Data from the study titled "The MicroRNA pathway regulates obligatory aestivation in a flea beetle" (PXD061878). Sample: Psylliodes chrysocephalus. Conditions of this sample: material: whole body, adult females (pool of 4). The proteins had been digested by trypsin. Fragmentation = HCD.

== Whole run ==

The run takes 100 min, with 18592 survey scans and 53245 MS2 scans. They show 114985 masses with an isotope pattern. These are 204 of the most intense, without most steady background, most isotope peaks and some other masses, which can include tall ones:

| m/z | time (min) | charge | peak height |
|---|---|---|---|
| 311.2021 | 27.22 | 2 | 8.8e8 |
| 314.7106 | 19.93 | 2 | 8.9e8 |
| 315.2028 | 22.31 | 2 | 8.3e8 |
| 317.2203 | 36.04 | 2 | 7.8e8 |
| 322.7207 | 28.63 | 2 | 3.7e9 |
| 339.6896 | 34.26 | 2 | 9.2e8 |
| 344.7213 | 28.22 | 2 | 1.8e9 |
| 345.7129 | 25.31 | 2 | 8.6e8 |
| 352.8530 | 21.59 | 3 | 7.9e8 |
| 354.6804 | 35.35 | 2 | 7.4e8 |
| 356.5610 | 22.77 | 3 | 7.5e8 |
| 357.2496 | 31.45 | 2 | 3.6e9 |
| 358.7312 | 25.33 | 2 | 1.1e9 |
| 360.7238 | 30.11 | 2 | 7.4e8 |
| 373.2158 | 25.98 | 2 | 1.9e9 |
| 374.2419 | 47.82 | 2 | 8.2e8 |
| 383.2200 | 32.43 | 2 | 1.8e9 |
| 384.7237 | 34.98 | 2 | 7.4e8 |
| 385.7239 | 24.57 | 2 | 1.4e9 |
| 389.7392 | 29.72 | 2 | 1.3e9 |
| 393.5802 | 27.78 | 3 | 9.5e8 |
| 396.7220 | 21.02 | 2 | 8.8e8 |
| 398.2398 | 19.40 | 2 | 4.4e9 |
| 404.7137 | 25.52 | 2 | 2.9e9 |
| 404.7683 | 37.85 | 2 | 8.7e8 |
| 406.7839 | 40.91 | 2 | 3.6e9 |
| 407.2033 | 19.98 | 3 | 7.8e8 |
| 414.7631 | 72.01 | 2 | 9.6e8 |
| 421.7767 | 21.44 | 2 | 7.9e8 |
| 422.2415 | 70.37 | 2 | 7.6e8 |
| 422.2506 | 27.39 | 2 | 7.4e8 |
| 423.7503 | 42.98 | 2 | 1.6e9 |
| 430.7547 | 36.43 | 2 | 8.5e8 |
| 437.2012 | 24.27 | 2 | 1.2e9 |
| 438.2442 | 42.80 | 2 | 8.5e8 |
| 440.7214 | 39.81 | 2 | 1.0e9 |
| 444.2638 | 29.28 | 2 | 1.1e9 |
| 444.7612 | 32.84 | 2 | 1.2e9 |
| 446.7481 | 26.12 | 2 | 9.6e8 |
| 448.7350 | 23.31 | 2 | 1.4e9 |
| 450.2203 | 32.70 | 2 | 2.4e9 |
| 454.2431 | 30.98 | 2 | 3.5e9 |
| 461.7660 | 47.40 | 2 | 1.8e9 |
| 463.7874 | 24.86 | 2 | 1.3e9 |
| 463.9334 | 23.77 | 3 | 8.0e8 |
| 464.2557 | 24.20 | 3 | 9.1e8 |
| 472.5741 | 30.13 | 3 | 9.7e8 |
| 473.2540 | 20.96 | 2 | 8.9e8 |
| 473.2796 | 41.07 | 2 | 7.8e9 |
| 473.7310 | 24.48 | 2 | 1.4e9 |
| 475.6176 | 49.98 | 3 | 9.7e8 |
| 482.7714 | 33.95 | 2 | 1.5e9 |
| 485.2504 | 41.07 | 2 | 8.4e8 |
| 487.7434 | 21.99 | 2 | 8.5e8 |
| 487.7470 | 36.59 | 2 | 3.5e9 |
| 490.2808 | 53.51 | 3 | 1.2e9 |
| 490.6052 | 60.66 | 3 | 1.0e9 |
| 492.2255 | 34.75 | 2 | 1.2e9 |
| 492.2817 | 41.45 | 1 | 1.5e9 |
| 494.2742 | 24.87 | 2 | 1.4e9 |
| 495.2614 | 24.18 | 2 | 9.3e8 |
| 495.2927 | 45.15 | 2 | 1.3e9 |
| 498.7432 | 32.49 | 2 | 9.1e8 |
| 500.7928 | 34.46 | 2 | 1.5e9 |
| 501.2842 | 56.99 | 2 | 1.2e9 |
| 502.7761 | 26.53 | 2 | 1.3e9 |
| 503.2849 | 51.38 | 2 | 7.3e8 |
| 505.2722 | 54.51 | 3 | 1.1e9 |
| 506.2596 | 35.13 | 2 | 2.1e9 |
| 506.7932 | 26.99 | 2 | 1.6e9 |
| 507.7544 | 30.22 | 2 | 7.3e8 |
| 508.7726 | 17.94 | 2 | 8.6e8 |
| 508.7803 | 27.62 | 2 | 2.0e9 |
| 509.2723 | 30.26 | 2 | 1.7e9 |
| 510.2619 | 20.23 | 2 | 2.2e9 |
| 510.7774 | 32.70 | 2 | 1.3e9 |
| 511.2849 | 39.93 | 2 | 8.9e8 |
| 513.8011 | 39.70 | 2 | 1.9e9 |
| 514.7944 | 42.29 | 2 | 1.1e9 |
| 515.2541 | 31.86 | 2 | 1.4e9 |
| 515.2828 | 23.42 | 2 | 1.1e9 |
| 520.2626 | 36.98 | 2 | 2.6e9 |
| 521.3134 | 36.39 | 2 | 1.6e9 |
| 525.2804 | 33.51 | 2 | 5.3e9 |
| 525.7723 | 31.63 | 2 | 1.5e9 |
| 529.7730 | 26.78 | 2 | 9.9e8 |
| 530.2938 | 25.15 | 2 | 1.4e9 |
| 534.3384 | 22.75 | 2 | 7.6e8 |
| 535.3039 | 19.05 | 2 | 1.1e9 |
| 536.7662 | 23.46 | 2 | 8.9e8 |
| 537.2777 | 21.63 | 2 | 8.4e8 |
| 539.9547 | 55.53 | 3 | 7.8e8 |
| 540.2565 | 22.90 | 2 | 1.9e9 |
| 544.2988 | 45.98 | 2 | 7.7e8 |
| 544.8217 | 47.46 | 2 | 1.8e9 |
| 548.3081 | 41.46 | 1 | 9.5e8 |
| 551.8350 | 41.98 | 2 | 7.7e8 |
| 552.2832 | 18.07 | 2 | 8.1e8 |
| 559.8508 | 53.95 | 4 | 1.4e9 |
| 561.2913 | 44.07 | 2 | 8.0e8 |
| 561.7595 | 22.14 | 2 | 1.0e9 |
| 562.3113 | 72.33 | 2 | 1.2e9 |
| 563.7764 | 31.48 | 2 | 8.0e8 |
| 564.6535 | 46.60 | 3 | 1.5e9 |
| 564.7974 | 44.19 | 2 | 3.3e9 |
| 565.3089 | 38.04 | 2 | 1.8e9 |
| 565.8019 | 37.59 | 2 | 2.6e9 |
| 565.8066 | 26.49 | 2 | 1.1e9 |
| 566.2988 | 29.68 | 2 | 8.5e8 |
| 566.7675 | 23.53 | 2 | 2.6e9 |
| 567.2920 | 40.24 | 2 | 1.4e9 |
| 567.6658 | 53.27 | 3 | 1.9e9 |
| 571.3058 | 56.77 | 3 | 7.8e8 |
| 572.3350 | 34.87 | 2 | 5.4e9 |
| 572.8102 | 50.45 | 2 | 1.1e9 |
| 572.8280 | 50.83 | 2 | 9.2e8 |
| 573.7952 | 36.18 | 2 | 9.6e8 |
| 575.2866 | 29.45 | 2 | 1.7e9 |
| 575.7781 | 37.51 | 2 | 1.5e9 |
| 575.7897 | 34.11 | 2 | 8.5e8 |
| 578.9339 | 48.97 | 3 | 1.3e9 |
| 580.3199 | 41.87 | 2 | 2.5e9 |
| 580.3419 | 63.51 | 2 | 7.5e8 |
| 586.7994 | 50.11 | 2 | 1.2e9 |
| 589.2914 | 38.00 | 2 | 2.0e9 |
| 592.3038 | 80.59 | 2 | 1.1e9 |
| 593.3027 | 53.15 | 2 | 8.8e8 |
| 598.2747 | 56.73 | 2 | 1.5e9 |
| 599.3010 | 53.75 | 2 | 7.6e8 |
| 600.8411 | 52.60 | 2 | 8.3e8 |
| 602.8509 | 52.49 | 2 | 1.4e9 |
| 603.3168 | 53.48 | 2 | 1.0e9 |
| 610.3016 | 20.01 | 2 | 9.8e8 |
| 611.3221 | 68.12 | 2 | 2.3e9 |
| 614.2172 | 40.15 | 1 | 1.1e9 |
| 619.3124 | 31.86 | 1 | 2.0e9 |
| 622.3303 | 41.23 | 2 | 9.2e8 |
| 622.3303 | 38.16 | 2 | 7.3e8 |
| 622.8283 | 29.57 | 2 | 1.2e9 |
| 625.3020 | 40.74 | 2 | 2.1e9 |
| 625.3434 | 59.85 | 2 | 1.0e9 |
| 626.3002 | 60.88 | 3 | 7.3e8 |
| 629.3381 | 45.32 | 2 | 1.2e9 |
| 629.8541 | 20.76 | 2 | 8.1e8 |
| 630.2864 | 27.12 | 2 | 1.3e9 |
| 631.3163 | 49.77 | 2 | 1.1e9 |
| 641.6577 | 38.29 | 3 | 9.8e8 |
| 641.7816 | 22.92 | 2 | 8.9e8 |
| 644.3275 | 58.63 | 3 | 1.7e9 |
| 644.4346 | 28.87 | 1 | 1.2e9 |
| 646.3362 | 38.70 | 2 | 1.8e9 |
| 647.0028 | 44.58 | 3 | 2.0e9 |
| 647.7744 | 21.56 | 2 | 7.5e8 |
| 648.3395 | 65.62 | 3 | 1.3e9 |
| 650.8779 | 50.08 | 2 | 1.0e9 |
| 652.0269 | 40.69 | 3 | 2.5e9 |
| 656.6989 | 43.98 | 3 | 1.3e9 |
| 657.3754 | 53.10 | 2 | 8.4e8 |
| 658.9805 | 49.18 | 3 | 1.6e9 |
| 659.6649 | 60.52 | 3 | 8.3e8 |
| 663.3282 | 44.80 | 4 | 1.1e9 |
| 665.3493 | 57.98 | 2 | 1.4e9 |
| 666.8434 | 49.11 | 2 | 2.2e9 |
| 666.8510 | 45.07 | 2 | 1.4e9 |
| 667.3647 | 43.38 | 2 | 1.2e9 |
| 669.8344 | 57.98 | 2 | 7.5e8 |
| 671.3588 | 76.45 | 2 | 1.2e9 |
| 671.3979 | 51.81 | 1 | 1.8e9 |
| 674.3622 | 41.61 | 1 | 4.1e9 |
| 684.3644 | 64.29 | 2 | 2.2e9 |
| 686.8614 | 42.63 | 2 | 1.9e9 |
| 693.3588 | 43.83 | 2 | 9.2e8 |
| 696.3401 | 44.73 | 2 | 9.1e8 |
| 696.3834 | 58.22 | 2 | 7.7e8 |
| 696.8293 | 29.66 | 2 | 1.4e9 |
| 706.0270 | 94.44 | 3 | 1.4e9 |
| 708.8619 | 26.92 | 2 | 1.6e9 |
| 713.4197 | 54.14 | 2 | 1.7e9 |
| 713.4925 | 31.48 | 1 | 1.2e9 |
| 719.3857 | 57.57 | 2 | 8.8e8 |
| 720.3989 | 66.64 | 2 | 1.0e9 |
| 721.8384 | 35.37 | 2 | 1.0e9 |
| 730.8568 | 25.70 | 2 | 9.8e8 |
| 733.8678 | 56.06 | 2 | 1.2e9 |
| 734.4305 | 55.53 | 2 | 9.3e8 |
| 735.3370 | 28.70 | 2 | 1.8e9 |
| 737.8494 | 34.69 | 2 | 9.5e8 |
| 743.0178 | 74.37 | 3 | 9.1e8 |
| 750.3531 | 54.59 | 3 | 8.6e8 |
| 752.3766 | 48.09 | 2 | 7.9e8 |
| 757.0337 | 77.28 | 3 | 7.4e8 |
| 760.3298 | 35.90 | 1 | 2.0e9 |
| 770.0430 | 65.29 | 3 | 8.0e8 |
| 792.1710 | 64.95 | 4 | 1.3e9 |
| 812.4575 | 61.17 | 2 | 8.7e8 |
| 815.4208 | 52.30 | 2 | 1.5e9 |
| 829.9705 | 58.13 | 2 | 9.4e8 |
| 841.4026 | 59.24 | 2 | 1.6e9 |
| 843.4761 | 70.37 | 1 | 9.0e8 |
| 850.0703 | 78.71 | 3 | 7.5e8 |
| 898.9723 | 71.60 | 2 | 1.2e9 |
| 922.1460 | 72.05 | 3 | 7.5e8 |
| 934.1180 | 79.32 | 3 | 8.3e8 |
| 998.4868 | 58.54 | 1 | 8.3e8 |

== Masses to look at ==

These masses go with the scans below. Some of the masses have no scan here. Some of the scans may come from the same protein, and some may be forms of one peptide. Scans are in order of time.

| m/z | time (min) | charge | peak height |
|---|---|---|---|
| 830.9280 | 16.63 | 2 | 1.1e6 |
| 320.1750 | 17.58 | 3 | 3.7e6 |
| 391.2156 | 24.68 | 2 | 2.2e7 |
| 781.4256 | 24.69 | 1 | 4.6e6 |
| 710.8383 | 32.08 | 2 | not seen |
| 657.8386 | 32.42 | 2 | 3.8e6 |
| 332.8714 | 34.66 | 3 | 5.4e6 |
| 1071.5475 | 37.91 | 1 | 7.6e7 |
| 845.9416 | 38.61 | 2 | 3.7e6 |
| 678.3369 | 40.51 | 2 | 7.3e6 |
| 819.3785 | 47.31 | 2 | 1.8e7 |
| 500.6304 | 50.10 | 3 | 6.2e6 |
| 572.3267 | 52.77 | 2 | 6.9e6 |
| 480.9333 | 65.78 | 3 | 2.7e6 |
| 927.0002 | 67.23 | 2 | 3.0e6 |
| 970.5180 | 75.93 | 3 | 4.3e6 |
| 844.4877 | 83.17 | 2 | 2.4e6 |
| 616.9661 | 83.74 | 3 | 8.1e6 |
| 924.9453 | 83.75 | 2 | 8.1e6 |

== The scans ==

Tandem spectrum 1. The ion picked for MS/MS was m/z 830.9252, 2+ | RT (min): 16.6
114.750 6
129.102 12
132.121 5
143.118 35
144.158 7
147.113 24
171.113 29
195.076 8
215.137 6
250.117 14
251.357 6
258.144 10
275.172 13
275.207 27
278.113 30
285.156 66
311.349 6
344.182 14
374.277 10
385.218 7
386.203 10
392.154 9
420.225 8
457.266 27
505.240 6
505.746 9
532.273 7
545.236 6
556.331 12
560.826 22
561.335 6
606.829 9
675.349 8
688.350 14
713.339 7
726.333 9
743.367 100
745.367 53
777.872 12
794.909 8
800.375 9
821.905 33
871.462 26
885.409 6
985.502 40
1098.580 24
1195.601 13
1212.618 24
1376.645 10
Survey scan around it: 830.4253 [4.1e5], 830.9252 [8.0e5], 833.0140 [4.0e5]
Interpretation: AVNYNLNKPNEQQK isolated at M+1 (prob. 0.99)
From: Mitochondrial pyruvate carrier (PSYICH_LOCUS3359, A0A9P0CI88)
What each peak is: 147.113 y1 +K, 275.172 y2 +Q, 532.273 y4 +EQ, 743.367 y6 +PN, 871.462 y7 +K, 985.502 y8 +N, 1098.580 y9 +L, 1212.618 y10 +N, 606.829 y10^2, 688.350 y11^2 +Y, 745.367 y12^2 +N, 794.909 y13^2 +V, 171.113 b2 +AV, 285.156 b3 +N, 675.349 b6 +YNL, 129.102 y1-H2O, 258.144 y2-NH3, 385.218 y3-H2O, 386.203 y3-NH3, 726.333 y6-NH3, 1195.601 y10-NH3, 545.236 b5-NH3, 143.118 a2, 821.905 parent-NH3^2, 250.117 int. NY-CO, 278.113 int. NY, 392.154 int. NYN, 505.240 int. NYNL

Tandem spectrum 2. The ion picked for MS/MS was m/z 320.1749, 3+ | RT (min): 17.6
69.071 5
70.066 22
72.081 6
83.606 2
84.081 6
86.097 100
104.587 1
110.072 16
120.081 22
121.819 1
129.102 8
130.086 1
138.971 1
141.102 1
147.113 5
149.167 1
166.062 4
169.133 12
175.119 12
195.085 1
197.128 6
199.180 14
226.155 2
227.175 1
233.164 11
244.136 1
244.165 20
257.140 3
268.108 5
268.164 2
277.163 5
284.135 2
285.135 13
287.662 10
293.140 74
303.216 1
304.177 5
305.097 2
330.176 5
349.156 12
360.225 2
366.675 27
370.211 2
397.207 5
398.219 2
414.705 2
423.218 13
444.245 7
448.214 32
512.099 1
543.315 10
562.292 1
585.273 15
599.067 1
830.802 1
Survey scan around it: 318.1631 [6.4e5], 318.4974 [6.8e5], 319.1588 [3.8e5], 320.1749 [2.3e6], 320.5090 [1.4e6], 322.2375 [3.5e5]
Interpretation: IIFHGTDR (prob. 0.98)
From: CRAL-TRIO domain-containing protein (PSYICH_LOCUS7329, A0A9P0CSR6)
What each peak is: 175.119 y1 +R, 448.214 y4 +GTD, 585.273 y5 +H, 293.140 y5^2, 366.675 y6^2 +F, 423.218 y7^2 +I, 227.175 b2 +II, 284.135 y5-H2O^2, 414.705 y7-NH3^2, 199.180 a2, 257.140 int. FH-CO, 285.135 int. FH, 398.219 int. IFH, 86.097 immonium L/I, 110.072 immonium H, 120.081 immonium F

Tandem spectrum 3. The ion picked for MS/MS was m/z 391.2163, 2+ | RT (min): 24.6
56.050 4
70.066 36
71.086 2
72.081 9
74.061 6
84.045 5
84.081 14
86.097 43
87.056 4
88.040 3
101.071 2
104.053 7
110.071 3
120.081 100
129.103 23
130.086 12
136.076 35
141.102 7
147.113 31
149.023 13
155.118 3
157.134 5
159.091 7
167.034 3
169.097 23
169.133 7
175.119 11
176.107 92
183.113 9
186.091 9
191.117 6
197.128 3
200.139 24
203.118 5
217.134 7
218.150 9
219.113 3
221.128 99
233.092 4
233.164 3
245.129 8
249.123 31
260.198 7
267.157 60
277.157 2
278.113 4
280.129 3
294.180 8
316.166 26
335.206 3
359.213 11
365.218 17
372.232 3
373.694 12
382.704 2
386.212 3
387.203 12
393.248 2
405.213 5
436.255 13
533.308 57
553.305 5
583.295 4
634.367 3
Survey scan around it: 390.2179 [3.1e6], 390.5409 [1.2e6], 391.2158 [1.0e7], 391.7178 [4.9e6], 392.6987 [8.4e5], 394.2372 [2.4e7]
Interpretation: FTPAFAK (prob. 0.99)
From: CRAL-TRIO domain-containing protein (PSYICH_LOCUS7329, A0A9P0CSR6)
What each peak is: 147.113 y1 +K, 218.150 y2 +A, 365.218 y3 +F, 436.255 y4 +A, 533.308 y5 +P, 267.157 y5^2, 249.123 b2 +FT, 129.103 y1-H2O, 130.086 y1-NH3, 200.139 y2-H2O, 221.128 a2, 382.704 parent-NH3^2, 141.102 int. PA-CO, 169.097 int. PA, 191.117 int. AF-CO, 219.113 int. AF, 316.166 int. PAF, 387.203 int. PAFA, 70.066 immonium P, 74.061 immonium T, 84.081 immonium K-NH3, 120.081 immonium F

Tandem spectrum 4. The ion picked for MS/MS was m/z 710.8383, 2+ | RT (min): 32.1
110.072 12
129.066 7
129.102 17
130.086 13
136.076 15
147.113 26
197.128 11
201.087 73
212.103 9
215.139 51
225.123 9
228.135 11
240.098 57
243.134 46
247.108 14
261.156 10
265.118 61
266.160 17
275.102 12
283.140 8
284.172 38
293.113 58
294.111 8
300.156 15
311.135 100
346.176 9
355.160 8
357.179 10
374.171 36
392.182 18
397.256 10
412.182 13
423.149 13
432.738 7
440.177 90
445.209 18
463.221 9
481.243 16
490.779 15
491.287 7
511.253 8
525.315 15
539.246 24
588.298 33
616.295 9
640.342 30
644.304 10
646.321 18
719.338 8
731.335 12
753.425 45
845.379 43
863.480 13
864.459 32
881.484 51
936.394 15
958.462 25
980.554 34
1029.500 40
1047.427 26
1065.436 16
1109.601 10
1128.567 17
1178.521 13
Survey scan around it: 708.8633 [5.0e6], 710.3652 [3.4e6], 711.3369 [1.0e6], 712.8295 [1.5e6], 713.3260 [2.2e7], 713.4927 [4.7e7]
Interpretation: EYVAINSYGYNK (prob. 0.99)
From: CRAL-TRIO domain-containing protein (PSYICH_LOCUS7329, A0A9P0CSR6)
What each peak is: 147.113 y1 +K, 261.156 y2 +N, 481.243 y4 +GY, 644.304 y5 +Y, 731.335 y6 +S, 845.379 y7 +N, 958.462 y8 +I, 1029.500 y9 +A, 1128.567 y10 +V, 646.321 y11^2 +Y, 293.113 b2 +EY, 392.182 b3 +V, 463.221 b4 +A, 129.102 y1-H2O, 130.086 y1-NH3, 275.102 b2-H2O, 374.171 b3-H2O, 445.209 b4-H2O, 265.118 a2, 136.076 immonium Y

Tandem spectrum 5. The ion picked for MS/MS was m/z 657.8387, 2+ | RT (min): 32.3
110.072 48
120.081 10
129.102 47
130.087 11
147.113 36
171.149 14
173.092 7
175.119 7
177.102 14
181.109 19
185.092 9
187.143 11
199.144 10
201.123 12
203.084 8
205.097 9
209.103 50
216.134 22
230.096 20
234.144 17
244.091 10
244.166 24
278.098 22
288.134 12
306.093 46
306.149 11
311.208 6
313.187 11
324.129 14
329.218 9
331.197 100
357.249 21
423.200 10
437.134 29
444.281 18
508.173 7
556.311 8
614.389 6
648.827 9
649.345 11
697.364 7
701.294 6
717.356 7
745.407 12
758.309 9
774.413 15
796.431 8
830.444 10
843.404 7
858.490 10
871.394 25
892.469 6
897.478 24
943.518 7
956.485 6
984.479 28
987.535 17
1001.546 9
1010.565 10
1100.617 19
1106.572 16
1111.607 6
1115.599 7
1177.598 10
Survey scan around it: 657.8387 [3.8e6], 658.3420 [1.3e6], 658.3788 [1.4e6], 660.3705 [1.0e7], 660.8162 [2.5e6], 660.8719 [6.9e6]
Interpretation: HADVYDGLLPSK (prob. 0.99)
From: CRAL-TRIO domain-containing protein (PSYICH_LOCUS7329, A0A9P0CSR6)
What each peak is: 147.113 y1 +K, 234.144 y2 +S, 331.197 y3 +P, 444.281 y4 +L, 614.389 y6 +GL, 892.469 y8 +YD, 1106.572 y10 +DV, 1177.598 y11 +A, 209.103 b2 +HA, 324.129 b3 +D, 423.200 b4 +V, 701.294 b6 +YD, 758.309 b7 +G, 871.394 b8 +L, 984.479 b9 +L, 129.102 y1-H2O, 130.087 y1-NH3, 216.134 y2-H2O, 313.187 y3-H2O, 181.109 a2, 843.404 a8, 956.485 a9, 648.827 parent-H2O^2, 185.092 int. PS, 110.072 immonium H

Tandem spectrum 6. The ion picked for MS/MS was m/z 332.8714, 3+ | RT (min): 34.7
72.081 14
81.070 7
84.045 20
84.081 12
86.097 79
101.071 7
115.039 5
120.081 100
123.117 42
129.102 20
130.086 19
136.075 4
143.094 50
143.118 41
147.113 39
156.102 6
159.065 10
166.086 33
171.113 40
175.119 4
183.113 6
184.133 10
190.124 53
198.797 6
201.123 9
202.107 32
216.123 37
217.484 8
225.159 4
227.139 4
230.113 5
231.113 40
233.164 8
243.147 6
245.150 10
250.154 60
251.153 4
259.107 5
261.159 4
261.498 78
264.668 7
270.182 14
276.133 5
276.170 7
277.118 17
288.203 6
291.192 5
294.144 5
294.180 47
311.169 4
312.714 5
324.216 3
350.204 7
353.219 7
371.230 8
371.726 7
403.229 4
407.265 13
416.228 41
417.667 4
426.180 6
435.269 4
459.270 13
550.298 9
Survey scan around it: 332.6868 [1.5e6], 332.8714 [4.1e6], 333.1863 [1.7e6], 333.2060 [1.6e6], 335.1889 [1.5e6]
Interpretation: KKWFLFK (prob. 0.90)
From: Protoheme IX farnesyltransferase, mitochondrial (PSYICH_LOCUS10832, A0A9P0GIC0)
What each peak is: 147.113 y1 +K, 294.180 y2 +F, 407.265 y3 +L, 129.102 b2^2 +KK, 130.086 y1-NH3, 276.170 y2-H2O, 84.081 immonium K-NH3, 86.097 immonium L/I, 120.081 immonium F

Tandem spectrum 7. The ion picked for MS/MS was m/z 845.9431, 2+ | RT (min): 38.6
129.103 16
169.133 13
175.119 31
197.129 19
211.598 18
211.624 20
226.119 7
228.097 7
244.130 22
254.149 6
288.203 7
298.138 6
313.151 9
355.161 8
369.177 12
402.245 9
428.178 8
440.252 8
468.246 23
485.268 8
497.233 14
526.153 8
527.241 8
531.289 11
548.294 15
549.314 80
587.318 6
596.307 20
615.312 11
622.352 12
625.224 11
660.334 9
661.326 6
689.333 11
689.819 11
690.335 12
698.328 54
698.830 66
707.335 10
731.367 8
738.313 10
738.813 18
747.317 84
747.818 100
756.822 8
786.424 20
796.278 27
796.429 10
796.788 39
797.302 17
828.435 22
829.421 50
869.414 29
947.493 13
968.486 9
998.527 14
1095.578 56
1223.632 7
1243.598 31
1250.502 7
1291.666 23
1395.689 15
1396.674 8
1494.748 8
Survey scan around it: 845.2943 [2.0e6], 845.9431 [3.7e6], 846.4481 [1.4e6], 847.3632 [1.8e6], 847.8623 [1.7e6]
Interpretation: VPVGDQPPDIEQQIR (prob. 0.99)
From: dynamin GTPase (PSYICH_LOCUS13350, A0A9P0D386)
What each peak is: 175.119 y1 +R, 288.203 y2 +I, 998.527 y8, 1095.578 y9 +P, 548.294 y9^2, 1223.632 y10 +Q, 1395.689 y12 +GD, 1494.748 y13 +V, 197.129 b2 +VP, 468.246 b5 +VGD, 596.307 b6 +Q, 661.326 y11-NH3^2, 169.133 a2, 440.252 a5

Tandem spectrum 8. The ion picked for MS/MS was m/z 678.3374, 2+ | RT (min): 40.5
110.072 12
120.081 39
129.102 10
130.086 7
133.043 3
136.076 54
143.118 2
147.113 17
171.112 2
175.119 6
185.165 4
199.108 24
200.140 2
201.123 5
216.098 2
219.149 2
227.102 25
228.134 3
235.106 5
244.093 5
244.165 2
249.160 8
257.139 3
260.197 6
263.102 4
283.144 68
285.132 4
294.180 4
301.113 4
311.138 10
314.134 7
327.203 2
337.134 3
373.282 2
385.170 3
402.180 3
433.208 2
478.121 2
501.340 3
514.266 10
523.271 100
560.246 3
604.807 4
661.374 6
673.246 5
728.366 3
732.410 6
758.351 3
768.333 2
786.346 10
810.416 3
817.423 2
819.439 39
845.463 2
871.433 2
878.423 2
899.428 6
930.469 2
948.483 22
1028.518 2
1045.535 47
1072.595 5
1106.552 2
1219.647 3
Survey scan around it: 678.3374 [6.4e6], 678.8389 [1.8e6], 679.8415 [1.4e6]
Interpretation: FYPESAC(+57.02)QLIK (prob. 0.99)
From: CRAL-TRIO domain-containing protein (PSYICH_LOCUS7329, A0A9P0CSR6)
What each peak is: 147.113 y1 +K, 260.197 y2 +I, 373.282 y3 +L, 501.340 y4 +Q, 661.374 y5 +C(+57.02), 732.410 y6 +A, 819.439 y7 +S, 948.483 y8 +E, 1045.535 y9 +P, 523.271 y9^2, 604.807 y10^2 +Y, 311.138 b2 +FY, 129.102 y1-H2O, 130.086 y1-NH3, 930.469 y8-H2O, 1028.518 y9-NH3, 514.266 y9-H2O^2, 283.144 a2, 199.108 int. PE-CO, 227.102 int. PE, 314.134 int. PES, 385.170 int. PESA, 402.180 int. C(+57.02)QL, 120.081 immonium F, 133.043 immonium C(cam), 136.076 immonium Y

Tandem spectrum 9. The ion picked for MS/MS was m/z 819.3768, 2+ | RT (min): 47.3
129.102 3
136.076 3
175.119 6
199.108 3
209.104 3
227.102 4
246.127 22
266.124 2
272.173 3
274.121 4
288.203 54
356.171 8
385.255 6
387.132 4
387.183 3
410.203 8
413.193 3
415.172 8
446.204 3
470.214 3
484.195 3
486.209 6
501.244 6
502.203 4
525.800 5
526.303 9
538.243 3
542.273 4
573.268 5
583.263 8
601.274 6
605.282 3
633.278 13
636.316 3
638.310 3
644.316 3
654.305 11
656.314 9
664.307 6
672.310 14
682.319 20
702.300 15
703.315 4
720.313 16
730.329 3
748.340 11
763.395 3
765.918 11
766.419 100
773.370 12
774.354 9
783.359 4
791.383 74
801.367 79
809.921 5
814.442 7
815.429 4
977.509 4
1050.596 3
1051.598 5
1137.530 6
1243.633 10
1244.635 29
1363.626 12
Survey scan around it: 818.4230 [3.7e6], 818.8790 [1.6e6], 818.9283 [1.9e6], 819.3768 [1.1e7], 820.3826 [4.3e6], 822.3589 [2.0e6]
Interpretation: C(+57.02)LPEC(+57.02)YGGSLDLPR isolated at M+1 (prob. 0.85)
From: CRAL-TRIO domain-containing protein (PSYICH_LOCUS7329, A0A9P0CSR6)
What each peak is: 175.119 y1 +R, 272.173 y2 +P, 385.255 y3 +L, 814.442 y8, 977.509 y9 +Y, 1137.530 y10 +C(+57.02), 1363.626 y12 +PE, 682.319 y12^2, 274.121 b2 +C(+57.02)L, 246.127 a2, 136.076 immonium Y

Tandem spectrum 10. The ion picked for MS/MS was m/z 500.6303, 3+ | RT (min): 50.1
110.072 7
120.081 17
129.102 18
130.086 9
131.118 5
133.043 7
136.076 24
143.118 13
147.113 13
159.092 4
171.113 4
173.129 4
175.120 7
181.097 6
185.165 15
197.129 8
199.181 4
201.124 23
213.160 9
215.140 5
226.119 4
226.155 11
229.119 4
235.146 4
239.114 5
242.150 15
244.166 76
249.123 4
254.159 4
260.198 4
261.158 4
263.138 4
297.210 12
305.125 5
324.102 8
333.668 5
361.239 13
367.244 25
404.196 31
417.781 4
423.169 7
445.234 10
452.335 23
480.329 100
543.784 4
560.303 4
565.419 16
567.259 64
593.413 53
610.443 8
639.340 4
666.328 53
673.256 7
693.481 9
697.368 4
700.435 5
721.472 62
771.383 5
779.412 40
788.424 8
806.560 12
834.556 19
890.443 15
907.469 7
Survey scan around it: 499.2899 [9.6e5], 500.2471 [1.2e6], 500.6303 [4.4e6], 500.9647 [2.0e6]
Interpretation: RPLILQLVYC(+57.02)PK (prob. 0.99)
From: dynamin GTPase (PSYICH_LOCUS13350, A0A9P0D386)
What each peak is: 147.113 y1 +K, 244.166 y2 +P, 404.196 y3 +C(+57.02), 567.259 y4 +Y, 666.328 y5 +V, 333.668 y5^2, 779.412 y6 +L, 907.469 y7 +Q, 254.159 b2 +RP, 367.244 b3 +L, 480.329 b4 +I, 593.413 b5 +L, 297.210 b5^2, 721.472 b6 +Q, 361.239 b6^2, 834.556 b7 +L, 417.781 b7^2, 129.102 y1-H2O, 130.086 y1-NH3, 226.155 y2-H2O, 890.443 y7-NH3, 175.120 b3-H2O^2, 452.335 a4, 565.419 a5, 693.481 a6, 806.560 a7, 185.165 int. LV-CO, 213.160 int. LV, 235.146 int. VY-CO, 242.150 int. LQ, 263.138 int. VY, 324.102 int. YC(+57.02), 423.169 int. VYC(+57.02), 133.043 immonium C(cam), 136.076 immonium Y

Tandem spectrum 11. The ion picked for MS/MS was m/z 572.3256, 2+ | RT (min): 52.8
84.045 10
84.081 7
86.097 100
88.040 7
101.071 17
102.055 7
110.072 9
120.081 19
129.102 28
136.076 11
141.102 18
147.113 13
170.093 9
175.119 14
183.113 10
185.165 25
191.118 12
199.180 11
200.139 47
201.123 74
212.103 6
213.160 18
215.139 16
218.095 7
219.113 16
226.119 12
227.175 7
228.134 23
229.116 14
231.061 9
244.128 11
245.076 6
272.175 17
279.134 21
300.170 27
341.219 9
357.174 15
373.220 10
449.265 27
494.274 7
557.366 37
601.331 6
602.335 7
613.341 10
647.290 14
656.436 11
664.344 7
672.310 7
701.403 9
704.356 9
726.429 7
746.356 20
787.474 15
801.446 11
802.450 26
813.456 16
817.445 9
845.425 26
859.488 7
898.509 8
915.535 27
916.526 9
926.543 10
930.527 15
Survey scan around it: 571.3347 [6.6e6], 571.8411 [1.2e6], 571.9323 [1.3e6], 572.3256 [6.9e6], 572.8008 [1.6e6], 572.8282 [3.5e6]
Interpretation: DIQMVPTVIK (prob. 0.85)
From: dynamin GTPase (PSYICH_LOCUS13350, A0A9P0D386)
What each peak is: 147.113 y1 +K, 557.366 y5, 656.436 y6 +V, 787.474 y7 +M, 915.535 y8 +Q, 229.116 b2 +DI, 357.174 b3 +Q, 129.102 y1-H2O, 898.509 y8-NH3, 449.265 y8-H2O^2, 88.040 a1, 201.123 a2, 84.045 immonium Q-NH3, 84.081 immonium K-NH3, 86.097 immonium L/I, 101.071 immonium Q
Probable co-eluting peptide: NLLTVLDTPR (2+, m/z 571.33): 175.119 y1, 228.134 b2, 341.219 b3, 373.220 y3, 601.331 y5, 801.446 y7

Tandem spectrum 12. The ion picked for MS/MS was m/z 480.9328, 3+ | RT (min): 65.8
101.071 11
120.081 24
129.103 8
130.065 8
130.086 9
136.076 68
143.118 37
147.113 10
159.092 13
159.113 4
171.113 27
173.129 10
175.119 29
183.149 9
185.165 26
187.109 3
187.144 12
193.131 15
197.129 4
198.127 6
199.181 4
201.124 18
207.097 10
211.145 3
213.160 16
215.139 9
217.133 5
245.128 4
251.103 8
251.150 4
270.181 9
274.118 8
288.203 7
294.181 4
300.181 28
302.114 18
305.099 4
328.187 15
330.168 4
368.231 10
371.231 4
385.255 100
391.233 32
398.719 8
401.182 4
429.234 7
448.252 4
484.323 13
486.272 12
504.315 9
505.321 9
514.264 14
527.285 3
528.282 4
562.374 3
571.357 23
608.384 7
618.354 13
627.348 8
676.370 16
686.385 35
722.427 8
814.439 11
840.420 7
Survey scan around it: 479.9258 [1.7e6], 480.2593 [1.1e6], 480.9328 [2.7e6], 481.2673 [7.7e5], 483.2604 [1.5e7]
Interpretation: IVDWLQDSVPLR (prob. 0.99)
From: CRAL-TRIO domain-containing protein (PSYICH_LOCUS7329, A0A9P0CSR6)
What each peak is: 175.119 y1 +R, 288.203 y2 +L, 385.255 y3 +P, 193.131 y3^2, 484.323 y4 +V, 571.357 y5 +S, 686.385 y6 +D, 814.439 y7 +Q, 213.160 b2 +IV, 328.187 b3 +D, 514.264 b4 +W, 627.348 b5 +L, 368.231 y3-NH3, 398.719 y7-H2O^2, 185.165 a2, 486.272 a4, 401.182 int. VDW, 101.071 immonium Q, 159.092 immonium W

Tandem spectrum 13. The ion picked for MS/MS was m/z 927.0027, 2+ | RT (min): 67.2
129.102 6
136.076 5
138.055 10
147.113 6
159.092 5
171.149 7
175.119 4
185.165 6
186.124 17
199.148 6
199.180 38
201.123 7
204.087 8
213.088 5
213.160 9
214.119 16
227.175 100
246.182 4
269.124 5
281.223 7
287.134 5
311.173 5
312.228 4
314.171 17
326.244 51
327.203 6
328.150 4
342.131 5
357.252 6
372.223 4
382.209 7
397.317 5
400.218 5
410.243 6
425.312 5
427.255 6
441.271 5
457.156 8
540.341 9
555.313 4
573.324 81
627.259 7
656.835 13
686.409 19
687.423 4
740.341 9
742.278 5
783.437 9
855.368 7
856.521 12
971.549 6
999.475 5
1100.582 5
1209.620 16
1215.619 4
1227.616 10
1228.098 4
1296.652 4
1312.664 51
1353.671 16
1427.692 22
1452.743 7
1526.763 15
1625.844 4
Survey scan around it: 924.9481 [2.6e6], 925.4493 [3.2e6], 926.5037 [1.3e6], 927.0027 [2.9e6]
Interpretation: ILVVDPDEDGIIPTEVK isolated at M+1 (prob. 0.99)
From: PDZ domain-containing protein (PSYICH_LOCUS4141, A0A9P0CP81)
What each peak is: 147.113 y1 +K, 246.182 y2 +V, 573.324 y5 +PTE, 686.409 y6 +I, 856.521 y8 +GI, 971.549 y9 +D, 1100.582 y10 +E, 1215.619 y11 +D, 1312.664 y12 +P, 656.835 y12^2, 1427.692 y13 +D, 1526.763 y14 +V, 1625.844 y15 +V, 227.175 b2 +IL, 326.244 b3 +V, 425.312 b4 +V, 540.341 b5 +D, 129.102 y1-H2O, 555.313 y5-H2O, 199.180 a2, 397.317 a4, 185.165 int. LV-CO, 213.088 int. DP, 213.160 int. LV, 312.228 int. LVV, 314.171 int. VVD, 328.150 int. PTE, 342.131 int. PDE, 427.255 int. LVVD, 457.156 int. DPDE, 627.259 int. PDEDGI

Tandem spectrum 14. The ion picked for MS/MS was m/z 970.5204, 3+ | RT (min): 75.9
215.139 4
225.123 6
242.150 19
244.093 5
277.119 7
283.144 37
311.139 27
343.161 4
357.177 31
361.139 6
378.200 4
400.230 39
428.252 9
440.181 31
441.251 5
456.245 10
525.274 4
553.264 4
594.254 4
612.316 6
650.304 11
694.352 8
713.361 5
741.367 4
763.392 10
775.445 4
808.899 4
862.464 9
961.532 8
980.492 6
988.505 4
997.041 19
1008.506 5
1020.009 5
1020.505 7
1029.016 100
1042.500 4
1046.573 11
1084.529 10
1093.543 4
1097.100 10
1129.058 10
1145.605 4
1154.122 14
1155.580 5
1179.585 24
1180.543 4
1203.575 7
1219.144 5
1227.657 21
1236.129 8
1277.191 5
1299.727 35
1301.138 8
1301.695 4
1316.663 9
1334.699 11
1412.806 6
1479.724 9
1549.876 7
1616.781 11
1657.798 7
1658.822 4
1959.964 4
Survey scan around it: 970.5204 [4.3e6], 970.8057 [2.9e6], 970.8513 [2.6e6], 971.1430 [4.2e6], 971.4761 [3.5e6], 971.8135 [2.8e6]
Interpretation: LQDVFNTVGSDAIHLPQIVVLGSQSSGK (prob. 0.99)
From: dynamin GTPase (PSYICH_LOCUS13350, A0A9P0D386)
What each peak is: 378.200 y4, 650.304 y7 +GSQ, 763.392 y8 +L, 862.464 y9 +V, 961.532 y10 +V, 1299.727 y13 +PQI, 1412.806 y14 +L, 1549.876 y15 +H, 775.445 y15^2, 997.041 y20^2, 1046.573 y21^2 +V, 1097.100 y22^2 +T, 1154.122 y23^2 +N, 1227.657 y24^2 +F, 1277.191 y25^2 +V, 1334.699 y26^2 +D, 242.150 b2 +LQ, 357.177 b3 +D, 456.245 b4 +V, 1145.605 y23-NH3^2, 1219.144 y24-NH3^2, 225.123 b2-NH3, 1479.724 b14-H2O, 1301.695 b25-NH3^2, 428.252 a4, 343.161 int. QDV

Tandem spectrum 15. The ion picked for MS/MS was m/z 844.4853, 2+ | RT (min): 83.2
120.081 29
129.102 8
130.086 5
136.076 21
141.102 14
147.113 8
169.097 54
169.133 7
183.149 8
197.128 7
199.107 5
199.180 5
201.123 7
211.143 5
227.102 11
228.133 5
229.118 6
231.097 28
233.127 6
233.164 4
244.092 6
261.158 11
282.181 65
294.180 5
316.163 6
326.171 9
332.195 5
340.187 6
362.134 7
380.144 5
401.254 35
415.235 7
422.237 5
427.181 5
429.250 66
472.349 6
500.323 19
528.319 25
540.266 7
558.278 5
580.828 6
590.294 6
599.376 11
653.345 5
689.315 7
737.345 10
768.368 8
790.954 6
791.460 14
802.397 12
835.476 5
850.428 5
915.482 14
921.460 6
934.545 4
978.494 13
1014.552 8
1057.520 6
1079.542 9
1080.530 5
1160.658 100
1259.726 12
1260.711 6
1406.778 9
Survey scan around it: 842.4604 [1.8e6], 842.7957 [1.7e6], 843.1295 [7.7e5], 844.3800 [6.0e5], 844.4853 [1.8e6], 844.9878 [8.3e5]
Interpretation: PALFVPEVSFELLVK (prob. 0.99)
From: dynamin GTPase (PSYICH_LOCUS13350, A0A9P0D386)
What each peak is: 147.113 y1 +K, 472.349 y4 +LLV, 1160.658 y10, 580.828 y10^2, 1259.726 y11 +V, 1406.778 y12 +F, 169.097 b2 +PA, 282.181 b3 +L, 429.250 b4 +F, 528.319 b5 +V, 129.102 y1-H2O, 130.086 y1-NH3, 141.102 a2, 401.254 a4, 500.323 a5, 169.133 int. VP-CO, 197.128 int. VP, 199.107 int. PE-CO, 201.123 int. EV-CO, 227.102 int. PE, 229.118 int. EV, 233.164 int. LF-CO, 261.158 int. LF, 326.171 int. VPE, 332.195 int. ALF, 689.315 int. PEVSFE, 120.081 immonium F

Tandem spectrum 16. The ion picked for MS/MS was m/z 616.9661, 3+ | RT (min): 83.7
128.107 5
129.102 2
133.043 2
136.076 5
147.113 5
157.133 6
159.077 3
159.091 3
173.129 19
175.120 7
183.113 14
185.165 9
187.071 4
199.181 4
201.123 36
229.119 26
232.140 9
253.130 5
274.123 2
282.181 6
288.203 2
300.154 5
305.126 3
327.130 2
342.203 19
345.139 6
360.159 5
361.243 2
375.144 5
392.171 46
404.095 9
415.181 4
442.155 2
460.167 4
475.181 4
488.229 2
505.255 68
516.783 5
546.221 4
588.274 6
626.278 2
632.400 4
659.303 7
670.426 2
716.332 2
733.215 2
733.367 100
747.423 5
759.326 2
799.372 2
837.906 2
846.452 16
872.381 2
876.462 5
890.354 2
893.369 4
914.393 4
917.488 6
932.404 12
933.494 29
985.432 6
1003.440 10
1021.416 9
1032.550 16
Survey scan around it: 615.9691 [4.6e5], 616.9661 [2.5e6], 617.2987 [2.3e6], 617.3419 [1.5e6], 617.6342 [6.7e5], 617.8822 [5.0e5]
Interpretation: LDLMDAGTDAIDILC(+57.02)GR (prob. 0.99)
From: dynamin GTPase (PSYICH_LOCUS13350, A0A9P0D386)
What each peak is: 175.120 y1 +R, 232.140 y2 +G, 392.171 y3 +C(+57.02), 505.255 y4 +L, 253.130 y4^2, 733.367 y6 +DI, 846.452 y7 +I, 917.488 y8 +A, 229.119 b2 +LD, 342.203 b3 +L, 588.274 b5 +MD, 659.303 b6 +A, 716.332 b7 +G, 932.404 b9 +TD, 1003.440 b10 +A, 375.144 y3-NH3, 488.229 y4-NH3, 799.372 b8-H2O, 914.393 b9-H2O, 985.432 b10-H2O, 201.123 a2, 159.077 int. GT, 187.071 int. DA, 274.123 int. LC(+57.02), 300.154 int. DAI, 345.139 int. DAGT, 360.159 int. DLM, 415.181 int. DAID, 133.043 immonium C(cam)

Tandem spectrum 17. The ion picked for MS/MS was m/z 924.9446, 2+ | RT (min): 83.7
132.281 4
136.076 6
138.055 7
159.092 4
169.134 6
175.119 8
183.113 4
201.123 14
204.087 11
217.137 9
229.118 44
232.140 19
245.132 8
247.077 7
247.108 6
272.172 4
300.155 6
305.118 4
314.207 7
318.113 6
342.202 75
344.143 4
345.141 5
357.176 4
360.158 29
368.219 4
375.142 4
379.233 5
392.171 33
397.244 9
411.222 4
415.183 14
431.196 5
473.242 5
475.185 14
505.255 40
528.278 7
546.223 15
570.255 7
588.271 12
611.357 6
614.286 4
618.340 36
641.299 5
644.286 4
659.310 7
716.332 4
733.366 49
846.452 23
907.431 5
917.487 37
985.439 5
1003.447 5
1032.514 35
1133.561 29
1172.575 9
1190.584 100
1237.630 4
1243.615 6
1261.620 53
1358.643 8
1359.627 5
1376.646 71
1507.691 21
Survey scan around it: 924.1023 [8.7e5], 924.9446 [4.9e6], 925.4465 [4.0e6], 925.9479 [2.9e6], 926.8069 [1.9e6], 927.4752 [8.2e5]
Same neutral mass as scan 16, in a different charge state and at about the same time. Shared peaks include that scan's b10, y1, y2, y3, y4, y6, y7 and y8.
Interpretation: LDLMDAGTDAIDILC(+57.02)GR (prob. 0.99)
From: dynamin GTPase (PSYICH_LOCUS13350, A0A9P0D386)
What each peak is: 175.119 y1 +R, 232.140 y2 +G, 392.171 y3 +C(+57.02), 505.255 y4 +L, 618.340 y5 +I, 733.366 y6 +D, 846.452 y7 +I, 917.487 y8 +A, 1032.514 y9 +D, 1133.561 y10 +T, 1190.584 y11 +G, 1261.620 y12 +A, 1376.646 y13 +D, 1507.691 y14 +M, 229.118 b2 +LD, 342.202 b3 +L, 473.242 b4 +M, 588.271 b5 +D, 659.310 b6 +A, 716.332 b7 +G, 1003.447 b10 +TDA, 375.142 y3-NH3, 1172.575 y11-H2O, 1243.615 y12-H2O, 1358.643 y13-H2O, 1359.627 y13-NH3, 570.255 b5-H2O, 641.299 b6-H2O, 985.439 b10-H2O, 201.123 a2, 314.207 a3, 217.137 int. LM-CO, 245.132 int. LM, 247.077 int. MD, 300.155 int. DAI, 318.113 int. MDA, 345.141 int. DAGT, 360.158 int. DLM, 415.183 int. DAID, 431.196 int. LMDA, 475.185 int. DLMD

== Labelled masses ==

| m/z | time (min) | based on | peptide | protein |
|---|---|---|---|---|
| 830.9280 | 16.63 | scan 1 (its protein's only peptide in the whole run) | AVNYNLNKPNEQQK isolated at M+1 | Mitochondrial pyruvate carrier (A0A9P0CI88) (rests on one peptide) |
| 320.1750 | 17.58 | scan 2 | IIFHGTDR | CRAL-TRIO domain-containing protein (A0A9P0CSR6) |
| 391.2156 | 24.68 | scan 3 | FTPAFAK | CRAL-TRIO domain-containing protein (A0A9P0CSR6) |
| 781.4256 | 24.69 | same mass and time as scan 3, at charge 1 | FTPAFAK | CRAL-TRIO domain-containing protein (A0A9P0CSR6) |
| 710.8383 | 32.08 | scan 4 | EYVAINSYGYNK | CRAL-TRIO domain-containing protein (A0A9P0CSR6) |
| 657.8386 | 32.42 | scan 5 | HADVYDGLLPSK | CRAL-TRIO domain-containing protein (A0A9P0CSR6) |
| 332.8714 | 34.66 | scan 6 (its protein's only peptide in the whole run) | KKWFLFK | Protoheme IX farnesyltransferase, mitochondrial (A0A9P0GIC0) (rests on one peptide) |
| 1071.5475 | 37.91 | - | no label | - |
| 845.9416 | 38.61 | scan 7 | VPVGDQPPDIEQQIR | dynamin GTPase (A0A9P0D386) |
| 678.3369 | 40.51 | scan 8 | FYPESAC(+57.02)QLIK | CRAL-TRIO domain-containing protein (A0A9P0CSR6) |
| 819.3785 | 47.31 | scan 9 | C(+57.02)LPEC(+57.02)YGGSLDLPR isolated at M+1 | CRAL-TRIO domain-containing protein (A0A9P0CSR6) |
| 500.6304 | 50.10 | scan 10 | RPLILQLVYC(+57.02)PK | dynamin GTPase (A0A9P0D386) |
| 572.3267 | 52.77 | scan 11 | DIQMVPTVIK | dynamin GTPase (A0A9P0D386) |
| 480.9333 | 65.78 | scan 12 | IVDWLQDSVPLR | CRAL-TRIO domain-containing protein (A0A9P0CSR6) |
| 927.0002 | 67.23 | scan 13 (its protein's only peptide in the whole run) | ILVVDPDEDGIIPTEVK isolated at M+1 | PDZ domain-containing protein (A0A9P0CP81) (rests on one peptide) |
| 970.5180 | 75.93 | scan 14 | LQDVFNTVGSDAIHLPQIVVLGSQSSGK | dynamin GTPase (A0A9P0D386) |
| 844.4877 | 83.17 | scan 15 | PALFVPEVSFELLVK | dynamin GTPase (A0A9P0D386) |
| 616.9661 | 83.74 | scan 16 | LDLMDAGTDAIDILC(+57.02)GR | dynamin GTPase (A0A9P0D386) |
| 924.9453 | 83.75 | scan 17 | LDLMDAGTDAIDILC(+57.02)GR | dynamin GTPase (A0A9P0D386) |

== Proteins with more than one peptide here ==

- Scans 2, 3, 4, 5, 8, 9 and 12: 7 peptides of CRAL-TRIO domain-containing protein (PSYICH_LOCUS7329, A0A9P0CSR6). These scans cover residues 114-124, 133-144, 225-231, 233-244, 276-283, 294-307 and 323-334 of its 338 residues.
- Scans 7, 10, 11, 14, 15, 16 and 17: 6 peptides of dynamin GTPase (PSYICH_LOCUS13350, A0A9P0D386). These scans cover residues 11-38, 61-72, 153-167, 217-233, 404-418 and 504-513 of its 714 residues.